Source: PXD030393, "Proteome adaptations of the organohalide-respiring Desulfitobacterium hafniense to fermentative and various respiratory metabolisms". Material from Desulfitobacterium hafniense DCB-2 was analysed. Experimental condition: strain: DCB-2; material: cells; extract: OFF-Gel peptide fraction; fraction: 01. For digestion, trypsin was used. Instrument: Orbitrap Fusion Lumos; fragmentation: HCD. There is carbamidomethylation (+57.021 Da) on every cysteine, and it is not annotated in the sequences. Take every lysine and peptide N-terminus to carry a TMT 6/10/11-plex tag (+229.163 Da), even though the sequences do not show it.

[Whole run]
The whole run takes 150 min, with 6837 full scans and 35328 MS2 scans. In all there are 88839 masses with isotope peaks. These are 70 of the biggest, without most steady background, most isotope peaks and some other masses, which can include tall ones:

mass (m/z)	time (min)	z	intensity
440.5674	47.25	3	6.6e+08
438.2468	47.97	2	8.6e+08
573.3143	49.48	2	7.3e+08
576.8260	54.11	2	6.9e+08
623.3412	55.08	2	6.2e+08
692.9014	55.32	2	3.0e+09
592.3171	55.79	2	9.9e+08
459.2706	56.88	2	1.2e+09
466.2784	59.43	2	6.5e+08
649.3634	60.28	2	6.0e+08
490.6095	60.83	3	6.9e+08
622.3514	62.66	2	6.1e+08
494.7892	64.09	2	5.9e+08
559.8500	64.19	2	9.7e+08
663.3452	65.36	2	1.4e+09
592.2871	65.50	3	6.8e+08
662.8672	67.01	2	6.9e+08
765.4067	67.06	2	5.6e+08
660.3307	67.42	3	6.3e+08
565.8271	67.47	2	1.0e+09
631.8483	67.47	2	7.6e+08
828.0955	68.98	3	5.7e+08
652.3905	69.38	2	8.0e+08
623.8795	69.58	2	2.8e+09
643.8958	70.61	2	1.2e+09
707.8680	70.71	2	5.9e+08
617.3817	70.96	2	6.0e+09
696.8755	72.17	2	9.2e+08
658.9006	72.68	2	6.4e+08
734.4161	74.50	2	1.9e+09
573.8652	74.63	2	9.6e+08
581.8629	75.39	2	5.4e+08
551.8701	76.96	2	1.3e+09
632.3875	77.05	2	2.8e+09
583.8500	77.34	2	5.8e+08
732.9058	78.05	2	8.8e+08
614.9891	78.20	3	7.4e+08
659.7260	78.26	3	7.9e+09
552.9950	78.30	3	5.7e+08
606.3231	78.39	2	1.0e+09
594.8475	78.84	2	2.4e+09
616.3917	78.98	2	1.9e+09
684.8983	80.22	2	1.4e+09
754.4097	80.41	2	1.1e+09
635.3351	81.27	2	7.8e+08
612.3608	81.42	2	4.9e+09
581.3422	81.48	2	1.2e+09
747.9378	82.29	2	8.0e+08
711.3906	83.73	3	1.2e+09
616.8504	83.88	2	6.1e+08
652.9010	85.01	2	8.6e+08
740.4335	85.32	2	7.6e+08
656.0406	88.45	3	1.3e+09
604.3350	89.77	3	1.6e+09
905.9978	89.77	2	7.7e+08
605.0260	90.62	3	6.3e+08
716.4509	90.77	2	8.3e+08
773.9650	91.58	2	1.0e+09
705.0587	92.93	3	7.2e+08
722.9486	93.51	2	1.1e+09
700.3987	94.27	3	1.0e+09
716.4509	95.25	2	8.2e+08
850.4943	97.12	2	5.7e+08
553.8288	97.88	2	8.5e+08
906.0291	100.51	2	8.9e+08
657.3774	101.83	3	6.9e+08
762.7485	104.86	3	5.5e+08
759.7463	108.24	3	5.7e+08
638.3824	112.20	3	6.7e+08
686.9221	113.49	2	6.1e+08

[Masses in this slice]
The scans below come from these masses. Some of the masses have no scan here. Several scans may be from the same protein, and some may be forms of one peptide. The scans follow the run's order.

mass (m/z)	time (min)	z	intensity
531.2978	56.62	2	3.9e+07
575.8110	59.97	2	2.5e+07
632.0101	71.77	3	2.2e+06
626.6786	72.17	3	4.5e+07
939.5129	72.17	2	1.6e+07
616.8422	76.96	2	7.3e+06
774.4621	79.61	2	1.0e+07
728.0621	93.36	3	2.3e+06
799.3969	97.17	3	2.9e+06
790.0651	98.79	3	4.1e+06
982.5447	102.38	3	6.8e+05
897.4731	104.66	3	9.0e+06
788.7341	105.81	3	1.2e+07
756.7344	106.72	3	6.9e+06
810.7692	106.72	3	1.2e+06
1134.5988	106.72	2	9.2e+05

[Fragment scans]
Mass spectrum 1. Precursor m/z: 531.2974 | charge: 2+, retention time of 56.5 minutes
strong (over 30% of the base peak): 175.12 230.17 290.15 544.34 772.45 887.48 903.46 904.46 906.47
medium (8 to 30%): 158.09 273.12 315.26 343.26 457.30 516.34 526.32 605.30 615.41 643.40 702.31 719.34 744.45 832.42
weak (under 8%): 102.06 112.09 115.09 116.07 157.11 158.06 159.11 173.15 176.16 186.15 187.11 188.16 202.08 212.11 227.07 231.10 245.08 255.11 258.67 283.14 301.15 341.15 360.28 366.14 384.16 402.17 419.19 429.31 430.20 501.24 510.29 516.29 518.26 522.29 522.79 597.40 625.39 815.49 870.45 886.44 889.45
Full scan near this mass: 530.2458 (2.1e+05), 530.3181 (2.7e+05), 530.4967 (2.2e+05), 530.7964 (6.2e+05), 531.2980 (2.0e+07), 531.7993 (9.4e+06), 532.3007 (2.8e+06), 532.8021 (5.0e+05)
Best candidate: INSVEDR 99%
Protein: ResB family protein (Dhaf_3358, B8G2M6)
Fragment annotation: 175.12: y1, 290.15: y2, 544.34: b3, 230.17: tag ion, 772.45: b5, 887.48: b6, 643.40: b4, 719.34: y6, 457.30: b2, 343.26: b1, 315.26: a1, 615.41: a4, 158.09: y1-17, 273.12: y2-17, 516.34: a3, 702.31: y6-17, 605.30: y5, 744.45: a5, 526.32: b3-18, 522.29: parent-18(2+), 522.79: parent-17(2+), 625.39: b4-18, 402.17: y3-17, 112.09: Imm-R-17, 202.08: internal NS, 301.15: internal NSV, 419.19: y3, 518.26: y4, 283.14: internal NSV-18, 102.06: Imm-E, 429.31: a2, 227.07: internal ED-18, 157.11: y1-18, 159.11: internal SV-28, 430.20: internal NSVE, 245.08: internal ED, 501.24: y4-17, 187.11: internal SV, 870.45: b6-17

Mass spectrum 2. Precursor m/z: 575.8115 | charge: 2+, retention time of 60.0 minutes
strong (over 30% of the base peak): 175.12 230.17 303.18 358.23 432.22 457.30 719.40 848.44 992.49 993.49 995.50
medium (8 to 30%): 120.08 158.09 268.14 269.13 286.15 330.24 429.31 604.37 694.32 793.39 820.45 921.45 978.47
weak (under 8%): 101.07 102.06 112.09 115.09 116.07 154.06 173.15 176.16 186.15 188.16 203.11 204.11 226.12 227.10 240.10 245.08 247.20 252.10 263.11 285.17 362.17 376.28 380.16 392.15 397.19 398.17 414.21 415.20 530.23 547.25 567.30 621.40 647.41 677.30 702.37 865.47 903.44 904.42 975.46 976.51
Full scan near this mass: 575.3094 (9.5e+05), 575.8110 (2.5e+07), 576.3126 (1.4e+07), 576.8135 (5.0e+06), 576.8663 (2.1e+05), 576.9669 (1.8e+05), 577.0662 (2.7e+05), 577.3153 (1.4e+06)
Best candidate: QVFDEQR 99%
Protein: ResB family protein (Dhaf_3358, B8G2M6)
Fragment annotation: 719.40: b4, 303.18: y2, 432.22: y3, 358.23: b1, 175.12: y1, 457.30: b2, 230.17: tag ion, 848.44: b5, 793.39: y6, 330.24: a1, 604.37: b3, 286.15: y2-17, 158.09: y1-17, 694.32: y5, 820.45: a5, 429.31: a2, 120.08: Imm-F, 263.11: internal FD, 414.21: y3-18, 547.25: y4, 245.08: internal DE, 567.30: parent-17(2+), 285.17: y2-18, 530.23: y4-17, 112.09: Imm-R-17, 362.17: internal VFD, 702.37: b4-17, 415.20: y3-17, 677.30: y5-17, 102.06: Imm-E, 101.07: Imm-Q, 392.15: internal FDE, 976.51: b6

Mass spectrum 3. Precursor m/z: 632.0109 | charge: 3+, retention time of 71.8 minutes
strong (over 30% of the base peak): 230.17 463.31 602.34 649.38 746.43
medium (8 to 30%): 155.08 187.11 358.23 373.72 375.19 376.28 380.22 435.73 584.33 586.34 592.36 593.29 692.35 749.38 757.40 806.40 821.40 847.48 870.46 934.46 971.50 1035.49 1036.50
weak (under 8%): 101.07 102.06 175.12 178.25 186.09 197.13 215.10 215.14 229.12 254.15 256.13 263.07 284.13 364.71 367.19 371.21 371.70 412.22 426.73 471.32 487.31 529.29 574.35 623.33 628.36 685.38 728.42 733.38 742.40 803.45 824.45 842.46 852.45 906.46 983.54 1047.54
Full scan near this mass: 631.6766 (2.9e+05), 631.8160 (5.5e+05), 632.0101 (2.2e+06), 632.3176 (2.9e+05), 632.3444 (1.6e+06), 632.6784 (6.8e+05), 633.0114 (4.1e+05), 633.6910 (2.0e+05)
Best candidate: QLDM[Dioxidation]GQLTPGESK 90%
Protein: ResB family protein (Dhaf_3358, B8G2M6)
Fragment annotation: 746.43: y5, 649.38: y4, 230.17: tag ion, 463.31: y2, 934.46: b6, 376.28: y1, 373.72: y5(2+), 586.34: b3, 592.36: y3, 749.38: b4, 155.08: internal PG, 806.40: b5, 847.48: y6, 358.23: b1, 471.32: b2, 284.13: internal PGE, 215.14: internal LT, 574.35: y3-18, 186.09: internal GQ, 906.46: a6, 1047.54: b7, 102.06: Imm-E, 101.07: Imm-Q, 728.42: y5-18, 364.71: y5-18(2+), 197.13: internal LT-18, 229.12: internal LD, 256.13: internal TPG

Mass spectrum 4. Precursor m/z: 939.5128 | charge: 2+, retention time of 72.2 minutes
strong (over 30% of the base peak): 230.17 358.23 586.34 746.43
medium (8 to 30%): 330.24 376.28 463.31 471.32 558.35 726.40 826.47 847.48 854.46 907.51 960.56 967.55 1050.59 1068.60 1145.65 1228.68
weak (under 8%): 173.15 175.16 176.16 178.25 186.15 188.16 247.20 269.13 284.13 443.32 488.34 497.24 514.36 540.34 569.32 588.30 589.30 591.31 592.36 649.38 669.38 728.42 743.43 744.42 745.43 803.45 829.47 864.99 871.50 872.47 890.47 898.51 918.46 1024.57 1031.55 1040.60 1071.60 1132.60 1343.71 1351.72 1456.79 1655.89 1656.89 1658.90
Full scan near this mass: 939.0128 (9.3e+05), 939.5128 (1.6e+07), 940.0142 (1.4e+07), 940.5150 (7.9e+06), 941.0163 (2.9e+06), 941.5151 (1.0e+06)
Relative to scan 3, this peptide measures about 16.00 Da lighter. Recurring here: that scan's b2, b3, y1, y2, y3, y4, y5 and y6. Shifted by that mass: scan 3's b6 to 918.46, b7 to 1031.55.
Best candidate: QLDM[Oxidation]GQLTPGESK 99%
Protein: ResB family protein (Dhaf_3358, B8G2M6)
Fragment annotation: 746.43: y5, 230.17: tag ion, 586.34: b3, 358.23: b1, 854.46: b6-64, 907.51: parent-64(2+), 463.31: y2, 847.48: y6, 330.24: a1, 967.55: b7-64, 471.32: b2, 1068.60: b8-64, 558.35: a3, 376.28: y1, 960.56: y7, 1145.65: y9, 726.40: b5-64, 1228.68: y10-64, 443.32: a2, 649.38: y4, 669.38: b4-64, 918.46: b6, 592.36: y3, 728.42: y5-18, 1343.71: y11-64, 1031.55: b7, 1456.79: y12-64, 829.47: y6-18, 1071.60: y8-17, 890.47: a6, 1351.72: b11-64, 284.13: internal PGE, 1132.60: b8, 569.32: b3-17

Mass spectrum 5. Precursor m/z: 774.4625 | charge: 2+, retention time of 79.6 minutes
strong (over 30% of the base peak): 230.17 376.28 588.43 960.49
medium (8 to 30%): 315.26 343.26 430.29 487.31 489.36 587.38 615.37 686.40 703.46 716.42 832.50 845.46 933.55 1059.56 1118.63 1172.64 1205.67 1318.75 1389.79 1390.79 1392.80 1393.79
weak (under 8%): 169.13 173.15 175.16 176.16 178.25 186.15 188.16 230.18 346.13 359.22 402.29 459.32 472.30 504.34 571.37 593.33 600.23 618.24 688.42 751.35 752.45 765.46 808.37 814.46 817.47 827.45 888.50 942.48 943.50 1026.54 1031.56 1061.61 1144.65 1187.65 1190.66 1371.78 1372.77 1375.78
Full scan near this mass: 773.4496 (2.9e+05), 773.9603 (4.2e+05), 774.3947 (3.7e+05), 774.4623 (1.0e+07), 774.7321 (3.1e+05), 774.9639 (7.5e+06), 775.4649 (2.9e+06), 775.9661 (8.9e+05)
Best candidate: LSGQTEDVLK 99%
Protein: ResB family protein (Dhaf_3358, B8G2M6)
Fragment annotation: 230.17: tag ion, 960.49: b7, 376.28: y1, 588.43: y3, 1059.56: b8, 343.26: b1, 489.36: y2, 315.26: a1, 1205.67: y9, 615.37: b4, 430.29: b2, 1172.64: b9, 933.55: y6, 845.46: b6, 703.46: y4, 587.38: a4, 487.31: b3, 716.42: b5, 1118.63: y8, 832.50: y5, 1031.56: a8, 765.46: parent-18(2+), 942.48: b7-18, 688.42: a5, 346.13: internal TED, 817.47: a6, 402.29: a2, 1144.65: a9, 1061.61: y7, 1187.65: y9-18, 459.32: a3, 827.45: b6-18
Apparently also in the isolation window: ELVDQETVSSPVGCGCK (3+, m/z 775.07): 472.30: b2, 571.37: b3, 593.33: y3, 686.40: b4, 814.46: b5, 943.50: b6

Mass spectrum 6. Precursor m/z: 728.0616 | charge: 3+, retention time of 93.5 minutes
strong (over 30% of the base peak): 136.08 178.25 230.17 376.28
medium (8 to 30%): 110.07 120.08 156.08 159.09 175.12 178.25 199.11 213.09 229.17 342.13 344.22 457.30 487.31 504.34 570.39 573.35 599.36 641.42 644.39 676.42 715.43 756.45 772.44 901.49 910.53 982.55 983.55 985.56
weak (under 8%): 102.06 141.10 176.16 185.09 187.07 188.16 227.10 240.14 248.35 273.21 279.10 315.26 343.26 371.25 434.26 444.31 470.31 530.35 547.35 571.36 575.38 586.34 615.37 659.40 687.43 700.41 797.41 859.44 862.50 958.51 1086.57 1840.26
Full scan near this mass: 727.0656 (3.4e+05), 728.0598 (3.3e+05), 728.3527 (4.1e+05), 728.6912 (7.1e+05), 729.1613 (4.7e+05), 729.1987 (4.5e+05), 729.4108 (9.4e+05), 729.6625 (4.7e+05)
Best candidate: LTEAAGEGQWSFTAQK 99%
Protein: ResB family protein (Dhaf_3358, B8G2M6)
Fragment annotation: 230.17: tag ion, 376.28: y1, 159.09: Imm-W, 120.08: Imm-F, 504.34: y2, 644.39: b4, 772.44: b6, 676.42: y4, 487.31: y2-17, 715.43: b5, 910.53: y6, 901.49: b7, 573.35: b3, 343.26: b1, 575.38: y3, 659.40: y4-17, 315.26: a1, 1086.57: b9, 102.06: Imm-E, 444.31: b2, 687.43: a5, 958.51: b8

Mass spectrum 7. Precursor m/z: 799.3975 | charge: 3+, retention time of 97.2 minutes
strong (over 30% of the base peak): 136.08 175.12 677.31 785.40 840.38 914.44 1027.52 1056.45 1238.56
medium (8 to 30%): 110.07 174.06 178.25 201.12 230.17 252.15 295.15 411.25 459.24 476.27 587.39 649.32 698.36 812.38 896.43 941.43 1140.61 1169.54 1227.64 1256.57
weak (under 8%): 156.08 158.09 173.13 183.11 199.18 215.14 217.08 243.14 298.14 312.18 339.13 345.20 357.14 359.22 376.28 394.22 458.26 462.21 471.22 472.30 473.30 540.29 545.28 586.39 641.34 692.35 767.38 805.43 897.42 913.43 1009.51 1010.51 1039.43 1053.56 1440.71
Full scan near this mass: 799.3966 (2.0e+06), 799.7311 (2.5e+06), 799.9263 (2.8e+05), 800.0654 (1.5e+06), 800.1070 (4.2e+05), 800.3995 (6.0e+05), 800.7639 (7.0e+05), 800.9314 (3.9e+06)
Best candidate: DNW[Dioxidation]YTDLSIIESGTEVHR 90%
Protein: ResB family protein (Dhaf_3358, B8G2M6)
Fragment annotation: 1056.45: b6, 677.31: b3, 914.44: y8, 1027.52: y9, 785.40: y7, 1238.56: b8-18, 136.08: Imm-Y, 175.12: y1, 840.38: b4, 230.17: tag ion, 1256.57: b8, 941.43: b5, 698.36: y6, 812.38: a4, 110.07: Imm-H, 295.15: y2-17, 649.32: a3, 411.25: y3, 1227.64: y11, 1169.54: b7, 201.12: internal LS, 1140.61: y10, 896.43: y8-18, 459.24: b2, 312.18: y2, 173.13: internal LS-28, 217.08: internal TD, 345.20: b1, 897.42: y8-17, 243.14: internal IE, 215.14: internal IE-28, 913.43: a5, 1010.51: y9-18 13C, 767.38: y7-18, 1009.51: y9-18, 540.29: y4, 1039.43: b6-17, 394.22: y3-17, 158.09: y1-17, 183.11: internal LS-18, 641.34: y5

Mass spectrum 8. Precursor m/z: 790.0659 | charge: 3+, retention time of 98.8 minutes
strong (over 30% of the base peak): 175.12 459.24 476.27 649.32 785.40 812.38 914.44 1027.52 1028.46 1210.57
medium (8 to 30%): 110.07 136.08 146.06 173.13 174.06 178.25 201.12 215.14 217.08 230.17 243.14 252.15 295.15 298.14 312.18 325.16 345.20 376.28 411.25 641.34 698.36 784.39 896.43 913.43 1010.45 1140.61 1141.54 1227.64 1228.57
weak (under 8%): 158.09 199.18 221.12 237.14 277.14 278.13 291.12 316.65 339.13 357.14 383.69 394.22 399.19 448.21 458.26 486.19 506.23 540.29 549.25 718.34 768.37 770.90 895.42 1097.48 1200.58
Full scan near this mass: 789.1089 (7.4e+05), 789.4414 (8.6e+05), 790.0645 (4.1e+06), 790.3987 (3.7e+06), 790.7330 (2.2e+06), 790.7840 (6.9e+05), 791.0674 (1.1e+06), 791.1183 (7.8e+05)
Against scan 7, the neutral mass is about 27.99 Da lighter. Recurring here: scan 7's y4, y5, y6, y7, y8, y9, y10 and y11. Shifted by that mass: that scan's b3 to 649.32, b4 to 812.38, b5 to 913.43, b6 to 1028.46, b7 to 1141.54.
Best candidate: DNW[Trp->Kynurenin]YTDLSIIESGTEVHR 90%
Protein: ResB family protein (Dhaf_3358, B8G2M6)
Fragment annotation: 1028.46: b6, 914.44: y8, 785.40: y7, 1027.52: y9, 649.32: b3, 1210.57: b8-18, 175.12: y1, 812.38: b4, 459.24: b2, 136.08: Imm-Y, 698.36: y6, 784.39: parent-17(3+), 345.20: b1, 295.15: y2-17, 913.43: b5, 411.25: y3, 110.07: Imm-H, 201.12: internal LS, 230.17: tag ion, 1227.64: y11, 896.43: y8-18, 312.18: y2, 1228.57: b8, 1140.61: y10, 1141.54: b7, 173.13: internal LS-28, 217.08: internal TD, 1010.45: b6-18, 215.14: internal IE-28, 243.14: internal IE, 641.34: y5, 237.14: internal VH, 540.29: y4, 394.22: y3-17, 895.42: b5-18, 158.09: y1-17, 768.37: y7-17, 1200.58: a8

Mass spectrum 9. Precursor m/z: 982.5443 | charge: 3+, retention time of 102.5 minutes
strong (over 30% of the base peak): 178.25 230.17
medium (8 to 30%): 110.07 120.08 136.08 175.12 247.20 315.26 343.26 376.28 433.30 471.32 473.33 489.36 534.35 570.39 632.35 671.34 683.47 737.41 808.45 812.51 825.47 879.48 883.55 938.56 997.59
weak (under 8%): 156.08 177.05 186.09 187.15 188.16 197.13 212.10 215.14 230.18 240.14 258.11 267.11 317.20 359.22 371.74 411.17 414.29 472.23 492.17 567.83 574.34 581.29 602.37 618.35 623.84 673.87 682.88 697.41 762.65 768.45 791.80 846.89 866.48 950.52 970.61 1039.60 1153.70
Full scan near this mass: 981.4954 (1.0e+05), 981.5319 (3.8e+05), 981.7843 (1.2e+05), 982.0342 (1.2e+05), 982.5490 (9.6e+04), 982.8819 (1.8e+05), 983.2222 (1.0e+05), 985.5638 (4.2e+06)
Best candidate: IAGVLEANHETQEATLTLGAYTGK 99%
Protein: ResB family protein (Dhaf_3358, B8G2M6)
Fragment annotation: 230.17: tag ion, 825.47: y6, 997.59: b8, 110.07: Imm-H, 376.28: y1, 136.08: Imm-Y, 570.39: b4, 534.35: y3, 812.51: b6, 808.45: y6-17, 883.55: b7, 632.35: b10(2+), 683.47: b5, 315.26: a1, 343.26: b1, 471.32: b3, 938.56: y7, 433.30: y2, 414.29: b2, 697.41: y4, 768.45: y5, 673.87: b11-18(2+), 567.83: b9(2+), 1039.60: y8, 623.84: b10-17(2+), 682.88: b11(2+), 186.09: internal AN, 258.11: internal QE, 215.14: internal TL, 267.11: internal HE, 187.15: internal TL-28, 197.13: internal TL-18

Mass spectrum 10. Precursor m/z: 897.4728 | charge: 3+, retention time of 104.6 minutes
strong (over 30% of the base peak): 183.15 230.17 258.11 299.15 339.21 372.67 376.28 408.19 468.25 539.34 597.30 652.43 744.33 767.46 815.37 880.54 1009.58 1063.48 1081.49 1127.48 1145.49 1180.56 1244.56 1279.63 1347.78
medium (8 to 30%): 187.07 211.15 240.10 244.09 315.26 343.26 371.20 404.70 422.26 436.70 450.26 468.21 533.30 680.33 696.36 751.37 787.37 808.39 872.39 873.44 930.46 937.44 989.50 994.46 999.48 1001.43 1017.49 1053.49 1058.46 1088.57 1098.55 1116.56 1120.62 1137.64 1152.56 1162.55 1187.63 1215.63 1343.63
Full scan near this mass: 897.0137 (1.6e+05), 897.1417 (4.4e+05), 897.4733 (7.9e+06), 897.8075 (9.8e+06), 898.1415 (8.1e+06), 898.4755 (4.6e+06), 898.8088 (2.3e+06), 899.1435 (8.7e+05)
Best candidate: GYM[Oxidation]M[Oxidation]AGEGSVVPIQEIDLYK 99%
Protein: ResB family protein (Dhaf_3358, B8G2M6)
Fragment annotation: 539.34: y2, 767.46: y4, 376.28: y1, 652.43: y3, 1347.78: y9, 183.15: internal PI-28, 230.17: tag ion, 1081.49: b9-64, 815.37: b5, 597.30: b3, 880.54: y5, 1180.56: b10-64, 339.21: internal PIQ, 1127.48: b9-18, 468.25: internal PIQE, 1145.49: b9, 1279.63: b11-64, 1009.58: y6, 744.33: b4, 258.11: internal QE, 1244.56: b10, 1137.64: y7, 872.39: b6, 211.15: internal PI, 1343.63: b11, 450.26: b2, 937.44: b7-64, 422.26: a2, 1001.43: b7, 187.07: internal GE, 751.37: b5-64, 696.36: internal PIQEID, 680.33: b4-64, 1120.62: y7-17, 1058.46: b8, 244.09: internal GEG, 994.46: b8-64, 808.39: b6-64, 371.20: internal IQE, 533.30: b3-64, 240.10: internal QE-18, 787.37: a5

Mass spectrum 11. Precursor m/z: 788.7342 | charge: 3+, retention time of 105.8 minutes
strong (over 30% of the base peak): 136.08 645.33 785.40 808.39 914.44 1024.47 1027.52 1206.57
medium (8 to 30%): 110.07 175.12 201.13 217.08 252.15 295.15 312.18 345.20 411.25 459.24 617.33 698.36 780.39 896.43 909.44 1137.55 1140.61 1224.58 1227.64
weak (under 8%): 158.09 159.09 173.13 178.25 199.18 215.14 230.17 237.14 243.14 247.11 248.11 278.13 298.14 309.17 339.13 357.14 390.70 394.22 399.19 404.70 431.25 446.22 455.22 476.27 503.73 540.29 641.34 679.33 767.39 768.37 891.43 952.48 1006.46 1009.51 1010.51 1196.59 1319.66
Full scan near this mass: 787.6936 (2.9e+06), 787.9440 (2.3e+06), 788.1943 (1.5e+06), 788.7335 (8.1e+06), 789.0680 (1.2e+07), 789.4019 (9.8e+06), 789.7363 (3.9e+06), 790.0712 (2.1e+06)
Relative to scan 8, the neutral mass is about 4.00 Da lighter. Recurring here: that scan's y4, y5, y6, y7, y8, y9, y10 and y11. Moved by the same mass: that scan's b3 to 645.33, b4 to 808.39, b5 to 909.44, b6 to 1024.47, b7 to 1137.55.
Best candidate: DNWYTDLSIIESGTEVHR 99%
Protein: ResB family protein (Dhaf_3358, B8G2M6)
Fragment annotation: 1024.47: b6, 645.33: b3, 914.44: y8, 785.40: y7, 1027.52: y9, 1206.57: b8-18, 808.39: b4, 136.08: Imm-Y, 175.12: y1, 617.33: a3, 459.24: b2, 1224.58: b8, 698.36: y6, 909.44: b5, 1137.55: b7, 411.25: y3, 1227.64: y11, 295.15: y2-17, 896.43: y8-18, 201.13: internal LS, 110.07: Imm-H, 1140.61: y10, 780.39: a4, 345.20: b1, 312.18: y2, 217.08: internal TD, 230.17: tag ion, 173.13: internal LS-28, 215.14: internal IE-28, 540.29: y4, 641.34: y5, 1006.46: b6-18, 891.43: b5-18, 243.14: internal IE, 1196.59: a8, 1010.51: y17(2+), 159.09: Imm-W, 394.22: y3-17, 237.14: internal VH, 158.09: y1-17, 1319.66: b9-18, 768.37: y7-17, 431.25: a2, 1009.51: y9-18, 767.39: y7-18

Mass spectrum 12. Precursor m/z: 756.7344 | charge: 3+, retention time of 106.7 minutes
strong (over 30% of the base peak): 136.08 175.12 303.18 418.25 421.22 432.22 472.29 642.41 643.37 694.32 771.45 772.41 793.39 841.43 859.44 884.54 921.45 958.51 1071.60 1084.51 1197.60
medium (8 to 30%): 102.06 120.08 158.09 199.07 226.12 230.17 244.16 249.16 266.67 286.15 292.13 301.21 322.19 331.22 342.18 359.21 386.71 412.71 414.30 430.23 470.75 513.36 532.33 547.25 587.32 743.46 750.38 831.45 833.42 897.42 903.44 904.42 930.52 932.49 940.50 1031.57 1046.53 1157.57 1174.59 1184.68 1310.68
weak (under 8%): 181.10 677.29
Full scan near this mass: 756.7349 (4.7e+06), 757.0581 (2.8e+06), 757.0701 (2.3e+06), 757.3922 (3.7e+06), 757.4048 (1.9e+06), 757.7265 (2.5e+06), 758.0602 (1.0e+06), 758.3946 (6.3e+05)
Relative to scan 2, the neutral mass is about 1117.57 Da heavier. The peaks in common include scan 2's y1, y2, y3, y4, y5 and y6.
Best candidate: TSPQESVILYQVFDEQR 99%
Protein: ResB family protein (Dhaf_3358, B8G2M6)
Fragment annotation: 841.43: b6-18, 958.51: b7, 859.44: b6, 1084.51: y8, 418.25: b2, 643.37: b4, 694.32: y5, 793.39: y6, 432.22: y3, 1197.60: y9, 772.41: b5, 1071.60: b8, 303.18: y2, 136.08: Imm-Y, 921.45: y7, 175.12: y1, 1310.68: y10, 930.52: a7, 904.42: y7-17, 292.13: internal YQ, 547.25: y4, 940.50: b7-18, 230.17: tag ion, 1184.68: b9, 120.08: Imm-F, 831.45: a6, 286.15: y2-17, 226.12: internal PQ, 331.22: b1, 903.44: y7-18, 102.06: Imm-E, 158.09: y1-17, 677.29: y5-17

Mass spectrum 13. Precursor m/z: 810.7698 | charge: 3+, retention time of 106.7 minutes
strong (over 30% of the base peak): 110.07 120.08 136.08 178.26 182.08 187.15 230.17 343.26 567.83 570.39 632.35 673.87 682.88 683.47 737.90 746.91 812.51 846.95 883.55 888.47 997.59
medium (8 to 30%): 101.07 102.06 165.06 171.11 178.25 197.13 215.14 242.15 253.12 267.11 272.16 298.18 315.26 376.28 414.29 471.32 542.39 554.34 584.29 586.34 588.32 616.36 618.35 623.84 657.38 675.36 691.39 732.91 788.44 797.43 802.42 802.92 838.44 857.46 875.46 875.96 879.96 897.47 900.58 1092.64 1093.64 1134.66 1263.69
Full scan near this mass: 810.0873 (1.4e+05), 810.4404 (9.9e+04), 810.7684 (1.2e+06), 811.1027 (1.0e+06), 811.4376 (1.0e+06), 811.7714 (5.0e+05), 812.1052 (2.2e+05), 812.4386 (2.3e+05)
Compared with scan 9, this peptide measures about 515.32 Da lighter. The peaks in common include scan 9's b4, b5, b6, b7, b8, b9(2+), b10(2+) and b11(2+).
Best candidate: IAGVLEANHETQEATLTLGAY 99%
Protein: ResB family protein (Dhaf_3358, B8G2M6)
Fragment annotation: 997.59: b8, 632.35: b10(2+), 230.17: tag ion, 682.88: b11(2+), 570.39: b4, 746.91: b12(2+), 888.47: b15-18(2+), 182.08: y1, 846.95: b14(2+), 110.07: Imm-H, 187.15: internal TL-28, 812.51: b6, 567.83: b9(2+), 136.08: Imm-Y, 883.55: b7, 673.87: b11-18(2+), 683.47: b5, 343.26: b1, 737.90: b12-18(2+), 215.14: internal TL, 471.32: b3, 253.12: y2, 272.16: internal TLG, 414.29: b2, 197.13: internal TL-18, 171.11: internal LG, 802.92: b13-17(2+), 315.26: a1, 897.47: b15(2+), 838.44: b14-17(2+), 267.11: internal HE, 623.84: b10-17(2+), 1263.69: b10, 101.07: Imm-Q, 1134.66: b9, 542.39: a4, 242.15: internal LGA, 102.06: Imm-E, 802.42: b13-18(2+)

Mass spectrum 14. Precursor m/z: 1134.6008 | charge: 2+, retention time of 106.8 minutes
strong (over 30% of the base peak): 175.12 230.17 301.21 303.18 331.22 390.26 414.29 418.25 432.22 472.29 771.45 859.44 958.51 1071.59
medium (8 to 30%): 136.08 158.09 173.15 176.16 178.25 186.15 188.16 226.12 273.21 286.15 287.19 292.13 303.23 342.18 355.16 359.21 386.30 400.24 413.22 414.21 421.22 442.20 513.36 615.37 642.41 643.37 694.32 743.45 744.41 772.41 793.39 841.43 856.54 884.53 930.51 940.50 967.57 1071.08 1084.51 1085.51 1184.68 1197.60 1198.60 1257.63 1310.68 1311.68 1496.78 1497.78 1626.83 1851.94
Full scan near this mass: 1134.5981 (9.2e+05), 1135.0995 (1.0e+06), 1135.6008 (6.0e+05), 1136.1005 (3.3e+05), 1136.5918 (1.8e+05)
The same neutral mass as scan 12, at another charge and at about the same time. Shared peaks include that scan's y1, y2, y3, y5, y6, y8, y9 and y10.
Best candidate: TSPQESVILYQVFDEQR 99%
Protein: ResB family protein (Dhaf_3358, B8G2M6)
Fragment annotation: 230.17: tag ion, 432.22: y3, 331.22: b1, 418.25: b2, 303.18: y2, 175.12: y1, 958.51: b7, 1071.59: b8, 859.44: b6, 390.26: a2, 303.23: a1, 355.16: internal PQE, 1198.60: y9 13C, 772.41: b5, 226.12: internal PQ, 1497.78: y12 13C, 1311.68: y10 13C, 1197.60: y9, 1085.51: y8 13C, 1184.68: b9, 1084.51: y8, 744.41: a5, 1310.68: y10, 643.37: b4, 292.13: internal YQ, 930.51: a7, 442.20: internal SPQE, 400.24: b2-18, 841.43: b6-18, 1496.78: y12, 158.09: y1-17, 286.15: y2-17, 136.08: Imm-Y, 615.37: a4, 940.50: b7-18, 414.21: y3-18, 793.39: y6, 694.32: y5

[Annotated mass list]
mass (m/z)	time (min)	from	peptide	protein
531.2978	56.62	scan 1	INSVEDR	ResB family protein (B8G2M6)
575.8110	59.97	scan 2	QVFDEQR	ResB family protein (B8G2M6)
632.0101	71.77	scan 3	QLDM[Dioxidation]GQLTPGESK	ResB family protein (B8G2M6)
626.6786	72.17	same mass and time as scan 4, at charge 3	QLDM[Oxidation]GQLTPGESK	ResB family protein (B8G2M6)
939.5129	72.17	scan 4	QLDM[Oxidation]GQLTPGESK	ResB family protein (B8G2M6)
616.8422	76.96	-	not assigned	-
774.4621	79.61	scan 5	LSGQTEDVLK	ResB family protein (B8G2M6)
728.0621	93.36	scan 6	LTEAAGEGQWSFTAQK	ResB family protein (B8G2M6)
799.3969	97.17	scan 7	DNW[Dioxidation]YTDLSIIESGTEVHR	ResB family protein (B8G2M6)
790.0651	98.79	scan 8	DNW[Trp->Kynurenin]YTDLSIIESGTEVHR	ResB family protein (B8G2M6)
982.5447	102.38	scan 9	IAGVLEANHETQEATLTLGAYTGK	ResB family protein (B8G2M6)
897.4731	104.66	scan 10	GYM[Oxidation]M[Oxidation]AGEGSVVPIQEIDLYK	ResB family protein (B8G2M6)
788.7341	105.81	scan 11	DNWYTDLSIIESGTEVHR	ResB family protein (B8G2M6)
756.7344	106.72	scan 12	TSPQESVILYQVFDEQR	ResB family protein (B8G2M6)
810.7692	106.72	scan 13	IAGVLEANHETQEATLTLGAY	ResB family protein (B8G2M6)
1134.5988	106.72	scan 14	TSPQESVILYQVFDEQR	ResB family protein (B8G2M6)

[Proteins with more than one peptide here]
- Scans 1, 2, 3, 4, 5, 6, 7, 8, 9, 10, 11, 12, 13 and 14: 10 peptides of ResB family protein (Dhaf_3358, B8G2M6). These scans cover residues 116-125, 139-154, 186-205, 216-222, 230-247, 310-339 and 391-414 of its 434 residues.